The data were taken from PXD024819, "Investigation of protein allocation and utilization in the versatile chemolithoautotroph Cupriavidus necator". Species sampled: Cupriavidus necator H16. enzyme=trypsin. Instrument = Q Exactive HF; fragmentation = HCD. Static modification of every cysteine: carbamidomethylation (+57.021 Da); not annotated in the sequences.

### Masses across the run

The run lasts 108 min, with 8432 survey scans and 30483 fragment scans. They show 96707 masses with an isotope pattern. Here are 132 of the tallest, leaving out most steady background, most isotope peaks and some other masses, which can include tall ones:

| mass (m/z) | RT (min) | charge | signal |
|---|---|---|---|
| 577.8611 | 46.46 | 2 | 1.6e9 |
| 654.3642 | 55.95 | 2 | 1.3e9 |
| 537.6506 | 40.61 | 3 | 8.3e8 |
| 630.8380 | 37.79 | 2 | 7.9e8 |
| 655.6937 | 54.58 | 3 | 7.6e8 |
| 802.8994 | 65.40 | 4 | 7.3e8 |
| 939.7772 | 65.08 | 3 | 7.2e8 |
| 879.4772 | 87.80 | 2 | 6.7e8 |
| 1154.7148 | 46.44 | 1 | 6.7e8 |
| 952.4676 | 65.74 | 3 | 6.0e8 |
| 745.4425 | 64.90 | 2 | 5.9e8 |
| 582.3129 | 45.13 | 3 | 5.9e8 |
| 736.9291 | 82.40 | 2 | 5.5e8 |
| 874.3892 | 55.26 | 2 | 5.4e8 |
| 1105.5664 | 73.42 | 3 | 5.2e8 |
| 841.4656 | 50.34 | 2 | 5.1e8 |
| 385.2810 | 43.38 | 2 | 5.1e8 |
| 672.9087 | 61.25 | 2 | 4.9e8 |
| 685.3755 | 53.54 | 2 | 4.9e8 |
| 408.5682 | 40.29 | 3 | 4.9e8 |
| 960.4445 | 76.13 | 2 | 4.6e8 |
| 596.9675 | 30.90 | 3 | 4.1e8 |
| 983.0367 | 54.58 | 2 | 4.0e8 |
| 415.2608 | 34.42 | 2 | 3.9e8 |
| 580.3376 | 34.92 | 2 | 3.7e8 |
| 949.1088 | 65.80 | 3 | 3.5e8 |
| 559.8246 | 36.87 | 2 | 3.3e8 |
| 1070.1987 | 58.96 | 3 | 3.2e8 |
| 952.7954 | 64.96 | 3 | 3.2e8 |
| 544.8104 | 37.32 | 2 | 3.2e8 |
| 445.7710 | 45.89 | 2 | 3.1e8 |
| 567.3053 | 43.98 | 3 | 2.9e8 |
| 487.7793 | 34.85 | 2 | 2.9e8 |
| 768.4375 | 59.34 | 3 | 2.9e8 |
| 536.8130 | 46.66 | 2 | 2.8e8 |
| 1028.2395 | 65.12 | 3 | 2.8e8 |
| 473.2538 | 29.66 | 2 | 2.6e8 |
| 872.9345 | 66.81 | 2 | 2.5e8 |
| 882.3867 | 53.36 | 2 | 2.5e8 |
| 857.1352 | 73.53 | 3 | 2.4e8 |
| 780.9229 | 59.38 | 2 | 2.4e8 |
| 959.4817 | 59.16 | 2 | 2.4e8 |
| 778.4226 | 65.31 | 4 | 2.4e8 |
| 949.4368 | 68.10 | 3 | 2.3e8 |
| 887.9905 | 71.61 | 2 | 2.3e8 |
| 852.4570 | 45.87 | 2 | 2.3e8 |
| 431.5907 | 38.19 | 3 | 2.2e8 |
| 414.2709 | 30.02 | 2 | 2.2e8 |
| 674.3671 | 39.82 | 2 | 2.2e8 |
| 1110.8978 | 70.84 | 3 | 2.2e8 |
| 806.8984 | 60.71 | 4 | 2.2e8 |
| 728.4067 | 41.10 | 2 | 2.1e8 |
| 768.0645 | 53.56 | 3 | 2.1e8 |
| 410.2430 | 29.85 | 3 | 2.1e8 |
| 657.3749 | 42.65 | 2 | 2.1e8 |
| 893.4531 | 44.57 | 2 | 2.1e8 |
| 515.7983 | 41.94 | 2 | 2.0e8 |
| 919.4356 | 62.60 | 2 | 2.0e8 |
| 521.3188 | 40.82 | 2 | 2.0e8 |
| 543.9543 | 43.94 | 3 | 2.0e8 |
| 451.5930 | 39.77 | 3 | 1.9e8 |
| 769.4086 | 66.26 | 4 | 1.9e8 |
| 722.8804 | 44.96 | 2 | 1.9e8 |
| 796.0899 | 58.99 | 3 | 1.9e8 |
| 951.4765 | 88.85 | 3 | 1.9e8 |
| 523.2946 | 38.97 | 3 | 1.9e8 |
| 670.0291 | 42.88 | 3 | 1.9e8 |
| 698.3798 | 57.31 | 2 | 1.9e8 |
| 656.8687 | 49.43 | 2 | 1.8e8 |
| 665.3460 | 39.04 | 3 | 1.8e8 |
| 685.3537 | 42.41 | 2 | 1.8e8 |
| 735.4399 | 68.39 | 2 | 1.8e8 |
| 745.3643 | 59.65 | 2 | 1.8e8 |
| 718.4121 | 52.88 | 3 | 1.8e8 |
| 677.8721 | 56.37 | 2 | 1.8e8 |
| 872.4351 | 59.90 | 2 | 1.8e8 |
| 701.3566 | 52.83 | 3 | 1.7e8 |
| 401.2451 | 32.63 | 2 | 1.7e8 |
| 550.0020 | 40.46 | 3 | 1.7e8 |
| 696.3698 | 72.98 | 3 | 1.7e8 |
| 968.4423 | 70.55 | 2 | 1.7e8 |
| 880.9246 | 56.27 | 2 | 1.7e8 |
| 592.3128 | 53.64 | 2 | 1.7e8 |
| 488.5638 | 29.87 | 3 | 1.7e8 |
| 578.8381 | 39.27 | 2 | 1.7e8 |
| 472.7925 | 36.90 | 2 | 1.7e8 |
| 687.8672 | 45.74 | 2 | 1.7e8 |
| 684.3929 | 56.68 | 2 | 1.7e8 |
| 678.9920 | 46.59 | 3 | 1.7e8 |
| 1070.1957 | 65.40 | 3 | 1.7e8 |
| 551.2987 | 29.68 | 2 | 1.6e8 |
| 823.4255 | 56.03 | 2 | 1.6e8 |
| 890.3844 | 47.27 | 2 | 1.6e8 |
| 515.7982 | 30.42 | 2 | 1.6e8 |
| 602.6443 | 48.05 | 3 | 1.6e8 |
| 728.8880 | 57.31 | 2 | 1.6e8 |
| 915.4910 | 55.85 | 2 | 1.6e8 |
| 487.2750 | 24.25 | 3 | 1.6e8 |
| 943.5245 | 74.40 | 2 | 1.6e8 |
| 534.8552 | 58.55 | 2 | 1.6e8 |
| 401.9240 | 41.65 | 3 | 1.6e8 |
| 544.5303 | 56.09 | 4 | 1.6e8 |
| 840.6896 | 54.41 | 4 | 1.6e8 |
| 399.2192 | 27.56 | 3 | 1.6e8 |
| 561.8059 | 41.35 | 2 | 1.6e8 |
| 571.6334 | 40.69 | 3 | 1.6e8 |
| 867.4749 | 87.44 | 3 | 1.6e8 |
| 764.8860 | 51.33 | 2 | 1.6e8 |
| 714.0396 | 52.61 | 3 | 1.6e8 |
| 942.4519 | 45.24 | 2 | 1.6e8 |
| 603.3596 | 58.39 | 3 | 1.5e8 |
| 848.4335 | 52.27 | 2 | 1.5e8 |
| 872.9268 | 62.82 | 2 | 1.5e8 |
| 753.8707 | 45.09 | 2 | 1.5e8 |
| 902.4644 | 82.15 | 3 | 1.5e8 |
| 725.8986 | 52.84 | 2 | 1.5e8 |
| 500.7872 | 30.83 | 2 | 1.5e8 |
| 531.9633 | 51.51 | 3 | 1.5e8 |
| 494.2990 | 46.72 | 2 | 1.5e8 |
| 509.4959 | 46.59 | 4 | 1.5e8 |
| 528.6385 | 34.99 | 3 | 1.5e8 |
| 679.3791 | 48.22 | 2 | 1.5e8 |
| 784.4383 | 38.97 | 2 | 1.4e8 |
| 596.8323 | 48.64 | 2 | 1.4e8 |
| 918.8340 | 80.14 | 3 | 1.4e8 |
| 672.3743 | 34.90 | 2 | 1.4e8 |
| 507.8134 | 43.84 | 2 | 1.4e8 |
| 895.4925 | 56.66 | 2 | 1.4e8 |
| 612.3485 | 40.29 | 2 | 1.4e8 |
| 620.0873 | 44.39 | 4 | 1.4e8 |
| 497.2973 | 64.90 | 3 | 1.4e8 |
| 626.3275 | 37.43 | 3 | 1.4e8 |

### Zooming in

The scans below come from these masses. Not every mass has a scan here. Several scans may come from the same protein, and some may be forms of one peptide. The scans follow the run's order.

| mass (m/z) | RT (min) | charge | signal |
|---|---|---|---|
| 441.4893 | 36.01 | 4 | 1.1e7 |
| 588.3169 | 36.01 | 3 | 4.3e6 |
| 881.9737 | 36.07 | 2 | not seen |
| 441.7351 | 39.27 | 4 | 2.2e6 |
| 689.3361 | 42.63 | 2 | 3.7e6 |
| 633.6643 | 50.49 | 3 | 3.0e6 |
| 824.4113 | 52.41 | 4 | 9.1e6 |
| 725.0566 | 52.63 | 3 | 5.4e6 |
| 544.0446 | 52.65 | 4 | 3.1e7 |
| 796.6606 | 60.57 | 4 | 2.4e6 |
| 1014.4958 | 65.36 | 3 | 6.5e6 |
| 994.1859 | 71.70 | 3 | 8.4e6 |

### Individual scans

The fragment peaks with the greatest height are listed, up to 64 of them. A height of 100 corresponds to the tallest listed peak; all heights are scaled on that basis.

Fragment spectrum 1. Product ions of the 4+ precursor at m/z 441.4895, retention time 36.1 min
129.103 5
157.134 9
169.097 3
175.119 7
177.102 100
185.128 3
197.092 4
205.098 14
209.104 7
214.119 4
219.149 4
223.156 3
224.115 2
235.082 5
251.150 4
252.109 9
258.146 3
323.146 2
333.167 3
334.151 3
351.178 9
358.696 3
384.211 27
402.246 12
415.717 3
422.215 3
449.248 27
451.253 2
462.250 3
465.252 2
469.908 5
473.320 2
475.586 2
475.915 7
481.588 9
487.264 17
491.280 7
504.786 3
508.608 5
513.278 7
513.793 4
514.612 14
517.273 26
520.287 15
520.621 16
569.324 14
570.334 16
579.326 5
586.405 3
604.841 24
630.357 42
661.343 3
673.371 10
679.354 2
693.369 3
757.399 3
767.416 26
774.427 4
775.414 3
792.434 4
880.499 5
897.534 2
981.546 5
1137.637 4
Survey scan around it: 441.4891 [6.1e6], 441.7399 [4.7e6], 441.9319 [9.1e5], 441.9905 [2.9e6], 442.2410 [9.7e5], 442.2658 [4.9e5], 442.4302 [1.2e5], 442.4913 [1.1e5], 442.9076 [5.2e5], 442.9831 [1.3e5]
Plausible peptides:
1) GFVNHAGVTLHIDNLR, 99%
From: Imidazoleglycerol-phosphate dehydratase (hisB, Q0K689)
Fragment ions: 175.119 is y1 +R, 402.246 is y3 +NL, 517.273 is y4 +D, 630.357 is y5 +I, 767.416 is y6 +H, 384.211 is y6^2, 880.499 is y7 +L, 981.546 is y8 +T, 491.280 is y8^2, 1137.637 is y10 +GV, 569.324 is y10^2, 604.841 is y11^2 +A, 673.371 is y12^2 +H, 449.248 is y12^3, 487.264 is y13^3 +N, 520.287 is y14^3 +V, 205.098 is b2 +GF, 177.102 is a2, 209.104 is int HA, 214.119 is int VN, 223.156 is int LH-28, 224.115 is int NH-28, 251.150 is int LH, 252.109 is int NH, 258.146 is int GVT, 323.146 is int NHA, 351.178 is int VNH, 422.215 is int VNHA, 520.621 is y14^3 iso1

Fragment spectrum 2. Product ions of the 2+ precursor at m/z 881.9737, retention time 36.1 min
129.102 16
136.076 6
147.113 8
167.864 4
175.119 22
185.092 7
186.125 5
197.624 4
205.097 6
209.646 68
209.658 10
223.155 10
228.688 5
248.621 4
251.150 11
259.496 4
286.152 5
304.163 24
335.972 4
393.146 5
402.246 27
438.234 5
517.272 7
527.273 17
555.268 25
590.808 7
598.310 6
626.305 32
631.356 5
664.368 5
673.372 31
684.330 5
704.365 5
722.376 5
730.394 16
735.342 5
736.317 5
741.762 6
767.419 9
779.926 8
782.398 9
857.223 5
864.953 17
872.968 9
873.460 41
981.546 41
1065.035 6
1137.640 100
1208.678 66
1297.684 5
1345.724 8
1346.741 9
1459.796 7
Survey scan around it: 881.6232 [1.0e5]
Same neutral mass as scan 1, at another charge and at about the same time. Shared peaks include scan 1's b2, y1, y3, y4, y6, y8, y10 and y12^2.
Plausible peptides:
1) GFVNHAGVTLHIDNLR, 99%
From: Imidazoleglycerol-phosphate dehydratase (hisB, Q0K689)
Fragment ions: 175.119 is y1 +R, 402.246 is y3 +NL, 517.272 is y4 +D, 767.419 is y6 +HI, 981.546 is y8 +TL, 1137.640 is y10 +GV, 1208.678 is y11 +A, 1345.724 is y12 +H, 673.372 is y12^2, 730.394 is y13^2 +N, 779.926 is y14^2 +V, 205.097 is b2 +GF, 304.163 is b3 +V, 555.268 is b5 +NH, 626.305 is b6 +A, 782.398 is b8 +GV, 664.368 is y12-18^2, 286.152 is b3-18, 527.273 is a5, 598.310 is a6, 872.968 is prec-18^2, 873.460 is prec-17^2, 223.155 is int LH-28, 251.150 is int LH

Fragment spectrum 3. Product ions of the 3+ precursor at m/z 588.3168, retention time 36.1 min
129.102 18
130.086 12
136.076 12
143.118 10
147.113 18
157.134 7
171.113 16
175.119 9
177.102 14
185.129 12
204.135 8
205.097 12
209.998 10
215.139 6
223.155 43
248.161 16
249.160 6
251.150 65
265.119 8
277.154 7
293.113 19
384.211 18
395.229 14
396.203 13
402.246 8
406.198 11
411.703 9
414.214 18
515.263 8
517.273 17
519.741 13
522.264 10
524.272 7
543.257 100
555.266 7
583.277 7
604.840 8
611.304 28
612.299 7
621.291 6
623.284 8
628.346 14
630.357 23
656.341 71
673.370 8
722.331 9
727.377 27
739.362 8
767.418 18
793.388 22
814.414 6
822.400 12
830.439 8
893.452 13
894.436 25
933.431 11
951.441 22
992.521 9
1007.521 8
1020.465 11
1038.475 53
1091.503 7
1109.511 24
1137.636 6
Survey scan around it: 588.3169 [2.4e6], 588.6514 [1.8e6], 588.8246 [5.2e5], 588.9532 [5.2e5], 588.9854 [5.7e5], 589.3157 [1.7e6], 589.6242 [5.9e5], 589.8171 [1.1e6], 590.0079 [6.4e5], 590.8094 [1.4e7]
Same neutral mass as scan 1, at another charge and at about the same time. The peaks in common include that scan's y3, y4, y5, y6, y6^2, y10, y11^2 and y12^2.
Plausible peptides:
1) GFVNHAGVTLHIDNLR, 90%
From: Imidazoleglycerol-phosphate dehydratase (hisB, Q0K689)
Fragment ions: 175.119 is y1 +R, 402.246 is y3 +NL, 517.273 is y4 +D, 630.357 is y5 +I, 767.418 is y6 +H, 384.211 is y6^2, 1137.636 is y10, 604.840 is y11^2 +A, 673.370 is y12^2 +H, 205.097 is b2 +GF, 555.266 is b5 +VNH, 177.102 is a2
Probable second peptide in the scan: VALTGLTM[Oxidation]AER (2+), giving 171.113 is b2, 623.284 is y5, 793.388 is y7, 894.436 is y8, 1007.521 is y9

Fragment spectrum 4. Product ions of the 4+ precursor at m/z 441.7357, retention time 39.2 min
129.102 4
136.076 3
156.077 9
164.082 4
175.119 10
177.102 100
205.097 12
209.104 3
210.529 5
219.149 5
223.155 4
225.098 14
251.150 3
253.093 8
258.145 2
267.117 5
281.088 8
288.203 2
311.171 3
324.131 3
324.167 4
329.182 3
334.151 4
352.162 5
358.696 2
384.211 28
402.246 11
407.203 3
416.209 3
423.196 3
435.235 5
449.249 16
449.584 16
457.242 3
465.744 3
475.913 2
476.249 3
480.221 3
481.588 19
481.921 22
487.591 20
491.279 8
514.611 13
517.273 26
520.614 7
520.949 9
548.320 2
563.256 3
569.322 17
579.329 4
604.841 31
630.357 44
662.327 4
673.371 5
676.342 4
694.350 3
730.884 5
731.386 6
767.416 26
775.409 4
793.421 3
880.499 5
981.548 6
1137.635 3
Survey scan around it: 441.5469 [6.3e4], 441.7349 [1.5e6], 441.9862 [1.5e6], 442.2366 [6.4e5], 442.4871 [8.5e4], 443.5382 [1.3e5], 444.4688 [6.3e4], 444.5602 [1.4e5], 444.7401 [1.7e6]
Compared with scan 2, the neutral mass is about 0.98 Da heavier. Recurring here: scan 2's b2, y1, y3, y4, y6, y8, y10 and y12^2. Moved by the same mass, divided by the ion's charge: scan 2's y13^2 to 730.884.
Plausible peptides:
1) GFVN[Deamidated]HAGVTLHIDNLR, 90%
From: Imidazoleglycerol-phosphate dehydratase (hisB, Q0K689)
Fragment ions: 175.119 is y1 +R, 288.203 is y2 +L, 402.246 is y3 +N, 517.273 is y4 +D, 630.357 is y5 +I, 767.416 is y6 +H, 384.211 is y6^2, 880.499 is y7 +L, 981.548 is y8 +T, 491.279 is y8^2, 1137.635 is y10 +GV, 569.322 is y10^2, 604.841 is y11^2 +A, 673.371 is y12^2 +H, 449.249 is y12^3, 730.884 is y13^2 +N[Deamidated], 487.591 is y13^3, 520.614 is y14^3 +V, 205.097 is b2 +GF, 177.102 is a2, 209.104 is int HA, 223.155 is int LH-28, 225.098 is int N[Deamidated]H-28, 251.150 is int LH, 253.093 is int N[Deamidated]H, 258.145 is int GVT, 324.131 is int N[Deamidated]HA, 329.182 is int AGVT, 352.162 is int VN[Deamidated]H, 423.196 is int VN[Deamidated]HA, 480.221 is int HIDN, 449.584 is y12^3 iso1, 520.949 is y14^3 iso1, 731.386 is y13^2 iso1

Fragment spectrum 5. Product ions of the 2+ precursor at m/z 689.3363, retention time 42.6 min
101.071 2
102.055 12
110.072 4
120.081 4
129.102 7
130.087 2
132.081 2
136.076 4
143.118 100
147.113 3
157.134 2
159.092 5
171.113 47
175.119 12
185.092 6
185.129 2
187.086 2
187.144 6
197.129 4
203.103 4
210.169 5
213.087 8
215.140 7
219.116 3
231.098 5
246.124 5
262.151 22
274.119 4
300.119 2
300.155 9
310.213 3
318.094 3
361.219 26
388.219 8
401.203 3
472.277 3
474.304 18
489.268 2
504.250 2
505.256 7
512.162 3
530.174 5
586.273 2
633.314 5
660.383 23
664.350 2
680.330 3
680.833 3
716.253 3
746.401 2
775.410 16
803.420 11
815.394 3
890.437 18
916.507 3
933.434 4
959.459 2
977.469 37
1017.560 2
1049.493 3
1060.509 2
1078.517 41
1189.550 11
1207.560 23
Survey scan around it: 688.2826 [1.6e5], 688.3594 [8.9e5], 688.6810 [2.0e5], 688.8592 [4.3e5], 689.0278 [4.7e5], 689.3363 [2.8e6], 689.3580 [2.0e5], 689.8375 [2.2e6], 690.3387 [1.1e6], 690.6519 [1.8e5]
Plausible peptides:
1) GIETSDDWIVSR, 99%
From: Beta-ketoacyl-[acyl-carrier-protein] synthase III (fabH, Q0K8L9)
Fragment ions: 175.119 is y1 +R, 262.151 is y2 +S, 361.219 is y3 +V, 474.304 is y4 +I, 660.383 is y5 +W, 775.410 is y6 +D, 890.437 is y7 +D, 977.469 is y8 +S, 1078.517 is y9 +T, 1207.560 is y10 +E, 171.113 is b2 +GI, 300.155 is b3 +E, 401.203 is b4 +T, 959.459 is y8-18, 1060.509 is y9-18, 1189.550 is y10-18, 143.118 is a2, 680.330 is prec-18^2, 203.103 is int ET-28, 213.087 is int ET-18, 231.098 is int ET, 318.094 is int SDD, 102.055 is immonium E, 159.092 is immonium W, 680.833 is prec-18^2 iso1
Probable second peptide in the scan: LTIAYYYTPSGK (2+), giving 147.113 is y1, 215.140 is b2, 388.219 is y4, 489.268 is y5, 815.394 is y7, 1049.493 is y9

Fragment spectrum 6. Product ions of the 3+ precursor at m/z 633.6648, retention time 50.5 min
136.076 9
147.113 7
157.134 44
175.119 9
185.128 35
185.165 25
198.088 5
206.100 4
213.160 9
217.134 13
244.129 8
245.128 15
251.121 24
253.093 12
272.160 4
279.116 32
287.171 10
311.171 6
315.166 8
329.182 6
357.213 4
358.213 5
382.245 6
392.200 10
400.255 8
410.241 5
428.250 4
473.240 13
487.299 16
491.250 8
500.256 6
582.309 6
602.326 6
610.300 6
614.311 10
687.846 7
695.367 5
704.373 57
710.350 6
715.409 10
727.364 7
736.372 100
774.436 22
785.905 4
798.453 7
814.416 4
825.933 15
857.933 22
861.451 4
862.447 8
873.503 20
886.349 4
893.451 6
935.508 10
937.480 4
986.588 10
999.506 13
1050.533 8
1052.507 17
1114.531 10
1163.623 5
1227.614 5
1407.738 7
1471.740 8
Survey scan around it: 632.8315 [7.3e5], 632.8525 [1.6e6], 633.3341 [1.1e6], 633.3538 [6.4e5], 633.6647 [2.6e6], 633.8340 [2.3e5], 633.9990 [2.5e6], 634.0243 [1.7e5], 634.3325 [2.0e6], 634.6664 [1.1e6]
Plausible peptides:
1) LASGVPFLDHM[Oxidation]LDQIAR, 99%
From: Imidazoleglycerol-phosphate dehydratase (hisB, Q0K689)
Fragment ions: 175.119 is y1 +R, 487.299 is y4 +QIA, 602.326 is y5 +D, 715.409 is y6 +L, 358.213 is y6^2, 862.447 is y7 +M[Oxidation], 999.506 is y8 +H, 500.256 is y8^2, 1114.531 is y9 +D, 1227.614 is y10 +L, 614.311 is y10^2, 687.846 is y11^2 +F, 1471.740 is y12 +P, 736.372 is y12^2, 785.905 is y13^2 +V, 814.416 is y14^2 +G, 857.933 is y15^2 +S, 893.451 is y16^2 +A, 185.128 is b2 +LA, 272.160 is b3 +S, 329.182 is b4 +G, 428.250 is b5 +V, 935.508 is y8-64, 491.250 is y8-18^2, 1050.533 is y9-64, 1163.623 is y10-64, 582.309 is y10-64^2, 1407.738 is y12-64, 704.373 is y12-64^2, 727.364 is y12-18^2, 825.933 is y15-64^2, 861.451 is y16-64^2, 311.171 is b4-18, 410.241 is b5-18, 157.134 is a2, 400.255 is a5, 217.134 is int PF-28, 244.129 is int SGV, 245.128 is int PF, 253.093 is int DH, 315.166 is int ASGV, 473.240 is int PFLD, 610.300 is int PFLDH
Probable second peptide in the scan: MFIVGEGSILAK (2+), giving 147.113 is y1, 279.116 is b2, 392.200 is b3, 774.436 is y8, 873.503 is y9, 986.588 is y10

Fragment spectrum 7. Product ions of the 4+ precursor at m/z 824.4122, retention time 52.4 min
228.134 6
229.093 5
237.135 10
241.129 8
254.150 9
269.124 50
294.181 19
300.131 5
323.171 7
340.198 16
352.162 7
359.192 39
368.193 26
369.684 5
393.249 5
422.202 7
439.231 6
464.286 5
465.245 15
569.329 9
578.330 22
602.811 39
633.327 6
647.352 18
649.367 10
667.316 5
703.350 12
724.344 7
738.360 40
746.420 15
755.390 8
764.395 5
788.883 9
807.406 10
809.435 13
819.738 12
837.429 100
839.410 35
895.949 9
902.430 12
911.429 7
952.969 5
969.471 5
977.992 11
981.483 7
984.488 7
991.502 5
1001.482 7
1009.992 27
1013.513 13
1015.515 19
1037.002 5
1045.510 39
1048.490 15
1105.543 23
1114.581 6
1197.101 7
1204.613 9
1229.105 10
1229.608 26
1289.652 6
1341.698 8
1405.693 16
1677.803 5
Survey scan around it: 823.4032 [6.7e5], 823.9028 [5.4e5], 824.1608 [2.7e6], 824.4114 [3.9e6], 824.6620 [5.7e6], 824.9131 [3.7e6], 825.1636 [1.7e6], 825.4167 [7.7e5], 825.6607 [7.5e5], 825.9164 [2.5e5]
Plausible peptides:
1) HVDILCVPGNVAGGNITGNPFLHM[Oxidation]DGQAVFK selected as M+1, 99%
From: Beta-ketoacyl-[acyl-carrier-protein] synthase III (fabH, Q0K8L9)
Fragment ions: 294.181 is y2 +FK, 393.249 is y3 +V, 464.286 is y4 +A, 649.367 is y6 +GQ, 764.395 is y7 +D, 911.429 is y8 +M[Oxidation], 1048.490 is y9 +H, 1405.693 is y12 +PFL, 703.350 is y12^2, 788.883 is y14^2 +GN, 1677.803 is y15 +T, 839.410 is y15^2, 895.949 is y16^2 +I, 952.969 is y17^2 +N, 981.483 is y18^2 +G, 1009.992 is y19^2 +G, 1045.510 is y20^2 +A, 1229.105 is y24^2, 819.738 is y24^3, 237.135 is b2 +HV, 352.162 is b3 +D, 465.245 is b4 +I, 578.330 is b5 +L, 738.360 is b6 +C, 369.684 is b6^2, 837.429 is b7 +V, 991.502 is b9 +PG, 1105.543 is b10 +N, 1204.613 is b11 +V, 602.811 is b11^2, 1341.698 is y12-64, 807.406 is y15-64^2, 977.992 is y19-64^2, 1001.482 is y19-17^2, 1013.513 is y20-64^2, 1037.002 is y20-17^2, 1197.101 is y24-64^2, 984.488 is b20-18^2, 809.435 is a7, 228.134 is int NI, 229.093 is int GGN, 254.150 is int VPG, 269.124 is int PGN, 300.131 is int AGGN, 368.193 is int VPGN, 439.231 is int PGNVA, 1229.608 is y24^2 iso1

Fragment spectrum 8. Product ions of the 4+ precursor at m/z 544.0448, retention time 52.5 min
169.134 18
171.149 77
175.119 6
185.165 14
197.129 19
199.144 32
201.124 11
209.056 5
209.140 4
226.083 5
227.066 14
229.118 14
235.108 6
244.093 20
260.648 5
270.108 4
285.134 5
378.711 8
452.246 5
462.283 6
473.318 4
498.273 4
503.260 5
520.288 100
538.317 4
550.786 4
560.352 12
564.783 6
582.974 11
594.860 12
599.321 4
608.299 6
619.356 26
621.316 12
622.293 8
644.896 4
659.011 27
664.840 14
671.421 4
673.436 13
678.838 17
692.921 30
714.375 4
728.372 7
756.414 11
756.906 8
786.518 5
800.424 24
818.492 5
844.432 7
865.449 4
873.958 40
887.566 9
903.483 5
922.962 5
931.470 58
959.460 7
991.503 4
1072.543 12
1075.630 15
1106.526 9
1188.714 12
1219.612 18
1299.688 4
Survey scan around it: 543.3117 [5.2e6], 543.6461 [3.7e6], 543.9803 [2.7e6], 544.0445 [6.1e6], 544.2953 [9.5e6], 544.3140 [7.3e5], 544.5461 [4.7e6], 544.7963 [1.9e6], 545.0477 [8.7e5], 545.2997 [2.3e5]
Plausible peptides:
1) VVIDFSGRPGLEFHVPFTR, 99%
From: Imidazoleglycerol-phosphate dehydratase (hisB, Q0K689)
Fragment ions: 175.119 is y1 +R, 520.288 is y4 +PFT, 260.648 is y4^2, 619.356 is y5 +V, 756.414 is y6 +H, 378.711 is y6^2, 903.483 is y7 +F, 452.246 is y7^2, 1299.688 is y11, 756.906 is y13^2 +GR, 800.424 is y14^2 +S, 873.958 is y15^2 +F, 582.974 is y15^3, 931.470 is y16^2 +D, 621.316 is y16^3, 659.011 is y17^3 +I, 199.144 is b2 +VV, 503.260 is y4-17, 865.449 is y15-17^2, 922.962 is y16-17^2, 171.149 is a2, 169.134 is int VP-28, 197.129 is int VP, 201.124 is int ID-28, 229.118 is int ID, 235.108 is int FS, 285.134 is int FH

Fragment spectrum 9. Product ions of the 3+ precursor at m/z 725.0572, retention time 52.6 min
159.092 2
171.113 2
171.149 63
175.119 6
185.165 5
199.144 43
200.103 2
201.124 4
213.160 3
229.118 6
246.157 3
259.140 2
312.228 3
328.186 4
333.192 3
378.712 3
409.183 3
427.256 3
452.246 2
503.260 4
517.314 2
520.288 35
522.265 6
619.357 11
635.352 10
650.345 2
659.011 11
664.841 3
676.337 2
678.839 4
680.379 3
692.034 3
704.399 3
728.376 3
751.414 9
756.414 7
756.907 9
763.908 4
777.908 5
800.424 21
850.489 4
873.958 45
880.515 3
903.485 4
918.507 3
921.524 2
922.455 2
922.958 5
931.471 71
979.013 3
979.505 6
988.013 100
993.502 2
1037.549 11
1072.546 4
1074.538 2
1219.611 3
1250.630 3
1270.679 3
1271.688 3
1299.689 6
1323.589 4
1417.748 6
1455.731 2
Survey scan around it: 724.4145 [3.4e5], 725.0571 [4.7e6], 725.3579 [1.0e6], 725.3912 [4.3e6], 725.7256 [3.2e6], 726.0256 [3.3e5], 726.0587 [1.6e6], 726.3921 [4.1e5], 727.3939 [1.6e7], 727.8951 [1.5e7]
The same neutral mass as scan 8, at another charge and at about the same time. The peaks in common include that scan's y7, y7^2, y11, y13^2, y14^2, y15^2, y16^2 and y17^3.
Plausible peptides:
1) VVIDFSGRPGLEFHVPFTR, 99%
From: Imidazoleglycerol-phosphate dehydratase (hisB, Q0K689)
Fragment ions: 175.119 is y1 +R, 520.288 is y4 +PFT, 619.357 is y5 +V, 756.414 is y6 +H, 378.712 is y6^2, 903.485 is y7 +F, 452.246 is y7^2, 1299.689 is y11, 650.345 is y11^2, 756.907 is y13^2 +GR, 800.424 is y14^2 +S, 873.958 is y15^2 +F, 931.471 is y16^2 +D, 988.013 is y17^2 +I, 659.011 is y17^3, 1037.549 is y18^2 +V, 692.034 is y18^3, 199.144 is b2 +VV, 312.228 is b3 +I, 427.256 is b4 +D, 1270.679 is b12, 1417.748 is b13 +F, 777.908 is b14^2 +H, 259.140 is y2-17, 503.260 is y4-17, 922.958 is y16-17^2, 979.013 is y17-18^2, 979.505 is y17-17^2, 171.149 is a2, 171.113 is int GL, 185.165 is int VI-28, 201.124 is int ID-28, 213.160 is int VI, 229.118 is int ID, 328.186 is int VID, 1271.688 is b12 iso1

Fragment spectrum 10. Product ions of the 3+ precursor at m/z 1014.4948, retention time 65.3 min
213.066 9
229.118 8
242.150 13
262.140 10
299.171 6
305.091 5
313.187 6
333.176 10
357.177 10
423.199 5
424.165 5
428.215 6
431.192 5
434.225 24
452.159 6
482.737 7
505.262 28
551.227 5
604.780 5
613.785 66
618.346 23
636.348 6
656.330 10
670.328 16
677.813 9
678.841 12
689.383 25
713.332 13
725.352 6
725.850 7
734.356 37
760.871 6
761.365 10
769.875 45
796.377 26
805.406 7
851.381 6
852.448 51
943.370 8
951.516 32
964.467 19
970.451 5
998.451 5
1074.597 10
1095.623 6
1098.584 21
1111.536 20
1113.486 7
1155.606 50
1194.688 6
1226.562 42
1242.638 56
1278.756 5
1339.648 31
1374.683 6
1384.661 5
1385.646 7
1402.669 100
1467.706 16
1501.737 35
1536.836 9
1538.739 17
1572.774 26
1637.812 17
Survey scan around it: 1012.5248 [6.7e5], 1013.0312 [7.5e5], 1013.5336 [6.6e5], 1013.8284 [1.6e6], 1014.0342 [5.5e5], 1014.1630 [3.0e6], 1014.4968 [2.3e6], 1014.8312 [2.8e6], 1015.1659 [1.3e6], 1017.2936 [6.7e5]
Plausible peptides:
1) LGITNHCPAFDLQAVCSGFVYALATADK selected as M+2, 99%
From: Beta-ketoacyl-[acyl-carrier-protein] synthase III (fabH, Q0K8L9)
Fragment ions: 262.140 is y2 +DK, 333.176 is y3 +A, 434.225 is y4 +T, 505.262 is y5 +A, 618.346 is y6 +L, 689.383 is y7 +A, 852.448 is y8 +Y, 951.516 is y9 +V, 1098.584 is y10 +F, 1155.606 is y11 +G, 1242.638 is y12 +S, 1402.669 is y13 +C, 1501.737 is y14 +V, 1572.774 is y15 +A, 636.348 is b6, 796.377 is b7 +C, 964.467 is b9 +PA, 482.737 is b9^2, 1111.536 is b10 +F, 1226.562 is b11 +D, 613.785 is b11^2, 1339.648 is b12 +L, 670.328 is b12^2, 1467.706 is b13 +Q, 734.356 is b13^2, 1538.739 is b14 +A, 769.875 is b14^2, 1637.812 is b15 +V, 1384.661 is y13-18, 1385.646 is y13-17, 604.780 is b11-18^2, 725.352 is b13-18^2, 725.850 is b13-17^2, 760.871 is b14-18^2, 761.365 is b14-17^2, 229.118 is int DL, 242.150 is int LQ, 299.171 is int QAV, 305.091 is int CSG, 313.187 is int LQA, 357.177 is int DLQ, 428.215 is int DLQA, 431.192 is int PAFD, 452.159 is int CSGF

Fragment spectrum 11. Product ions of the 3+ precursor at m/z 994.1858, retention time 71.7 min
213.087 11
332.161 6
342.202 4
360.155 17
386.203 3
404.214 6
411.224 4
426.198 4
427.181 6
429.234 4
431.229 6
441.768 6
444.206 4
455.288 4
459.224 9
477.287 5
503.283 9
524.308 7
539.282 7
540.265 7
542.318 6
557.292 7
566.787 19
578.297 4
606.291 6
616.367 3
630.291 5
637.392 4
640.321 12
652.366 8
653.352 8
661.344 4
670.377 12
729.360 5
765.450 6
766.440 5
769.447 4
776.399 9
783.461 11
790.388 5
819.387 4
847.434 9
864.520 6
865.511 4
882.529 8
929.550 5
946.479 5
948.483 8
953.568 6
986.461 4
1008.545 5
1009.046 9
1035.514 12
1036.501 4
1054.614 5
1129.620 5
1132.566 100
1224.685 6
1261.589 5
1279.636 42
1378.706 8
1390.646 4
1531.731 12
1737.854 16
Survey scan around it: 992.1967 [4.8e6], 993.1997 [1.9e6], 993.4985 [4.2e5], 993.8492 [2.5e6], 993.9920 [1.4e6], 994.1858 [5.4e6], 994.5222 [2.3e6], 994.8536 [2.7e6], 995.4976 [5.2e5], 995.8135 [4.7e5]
Plausible peptides:
1) QSIDLIIVATSTPDFVFPSTACIVQEK selected as M+1, 99%
From: Beta-ketoacyl-[acyl-carrier-protein] synthase III (fabH, Q0K8L9)
Fragment ions: 404.214 is y3 +QEK, 503.283 is y4 +V, 616.367 is y5 +I, 776.399 is y6 +C, 847.434 is y7 +A, 948.483 is y8 +T, 1035.514 is y9 +S, 1132.566 is y10 +P, 566.787 is y10^2, 1279.636 is y11 +F, 640.321 is y11^2, 1378.706 is y12 +V, 1737.854 is y15 +PDF, 444.206 is b4, 557.292 is b5 +L, 670.377 is b6 +I, 783.461 is b7 +I, 882.529 is b8 +V, 953.568 is b9 +A, 1054.614 is b10 +T, 386.203 is y3-18, 426.198 is b4-18, 427.181 is b4-17, 539.282 is b5-18, 540.265 is b5-17, 652.366 is b6-18, 653.352 is b6-17, 765.450 is b7-18, 766.440 is b7-17, 864.520 is b8-18, 865.511 is b8-17, 1224.685 is b12-18, 213.087 is int PD, 332.161 is int FPS, 342.202 is int IDL, 360.155 is int PDF, 429.234 is int SIDL, 431.229 is int VFPS, 455.288 is int IDLI, 459.224 is int PDFV, 606.291 is int PDFVF, 630.291 is int PSTACI

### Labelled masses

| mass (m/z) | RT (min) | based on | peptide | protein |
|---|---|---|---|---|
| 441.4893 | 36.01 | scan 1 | GFVNHAGVTLHIDNLR | hisB |
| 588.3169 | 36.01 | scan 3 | GFVNHAGVTLHIDNLR | hisB |
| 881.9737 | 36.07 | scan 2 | GFVNHAGVTLHIDNLR | hisB |
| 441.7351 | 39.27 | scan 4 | GFVN[Deamidated]HAGVTLHIDNLR | hisB |
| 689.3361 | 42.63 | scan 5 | GIETSDDWIVSR | fabH |
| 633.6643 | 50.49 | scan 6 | LASGVPFLDHM[Oxidation]LDQIAR | hisB |
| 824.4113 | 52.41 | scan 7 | HVDILCVPGNVAGGNITGNPFLHM[Oxidation]DGQAVFK selected as M+1 | fabH |
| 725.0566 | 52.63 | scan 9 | VVIDFSGRPGLEFHVPFTR | hisB |
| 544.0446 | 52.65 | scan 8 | VVIDFSGRPGLEFHVPFTR | hisB |
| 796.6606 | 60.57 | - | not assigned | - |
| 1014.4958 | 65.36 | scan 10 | LGITNHCPAFDLQAVCSGFVYALATADK selected as M+2 | fabH |
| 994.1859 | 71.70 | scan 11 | QSIDLIIVATSTPDFVFPSTACIVQEK selected as M+1 | fabH |

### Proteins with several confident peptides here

- Scans 1, 2, 3, 4, 6, 8 and 9: 3 peptides of Imidazoleglycerol-phosphate dehydratase (hisB, Q0K689). These scans cover residues 29-45, 105-123 and 140-155 of its 195 residues.
- Scans 5, 7, 10 and 11: 4 peptides of Beta-ketoacyl-[acyl-carrier-protein] synthase III (fabH, Q0K8L9). These scans cover residues 32-43, 78-132 and 193-223 of its 326 residues.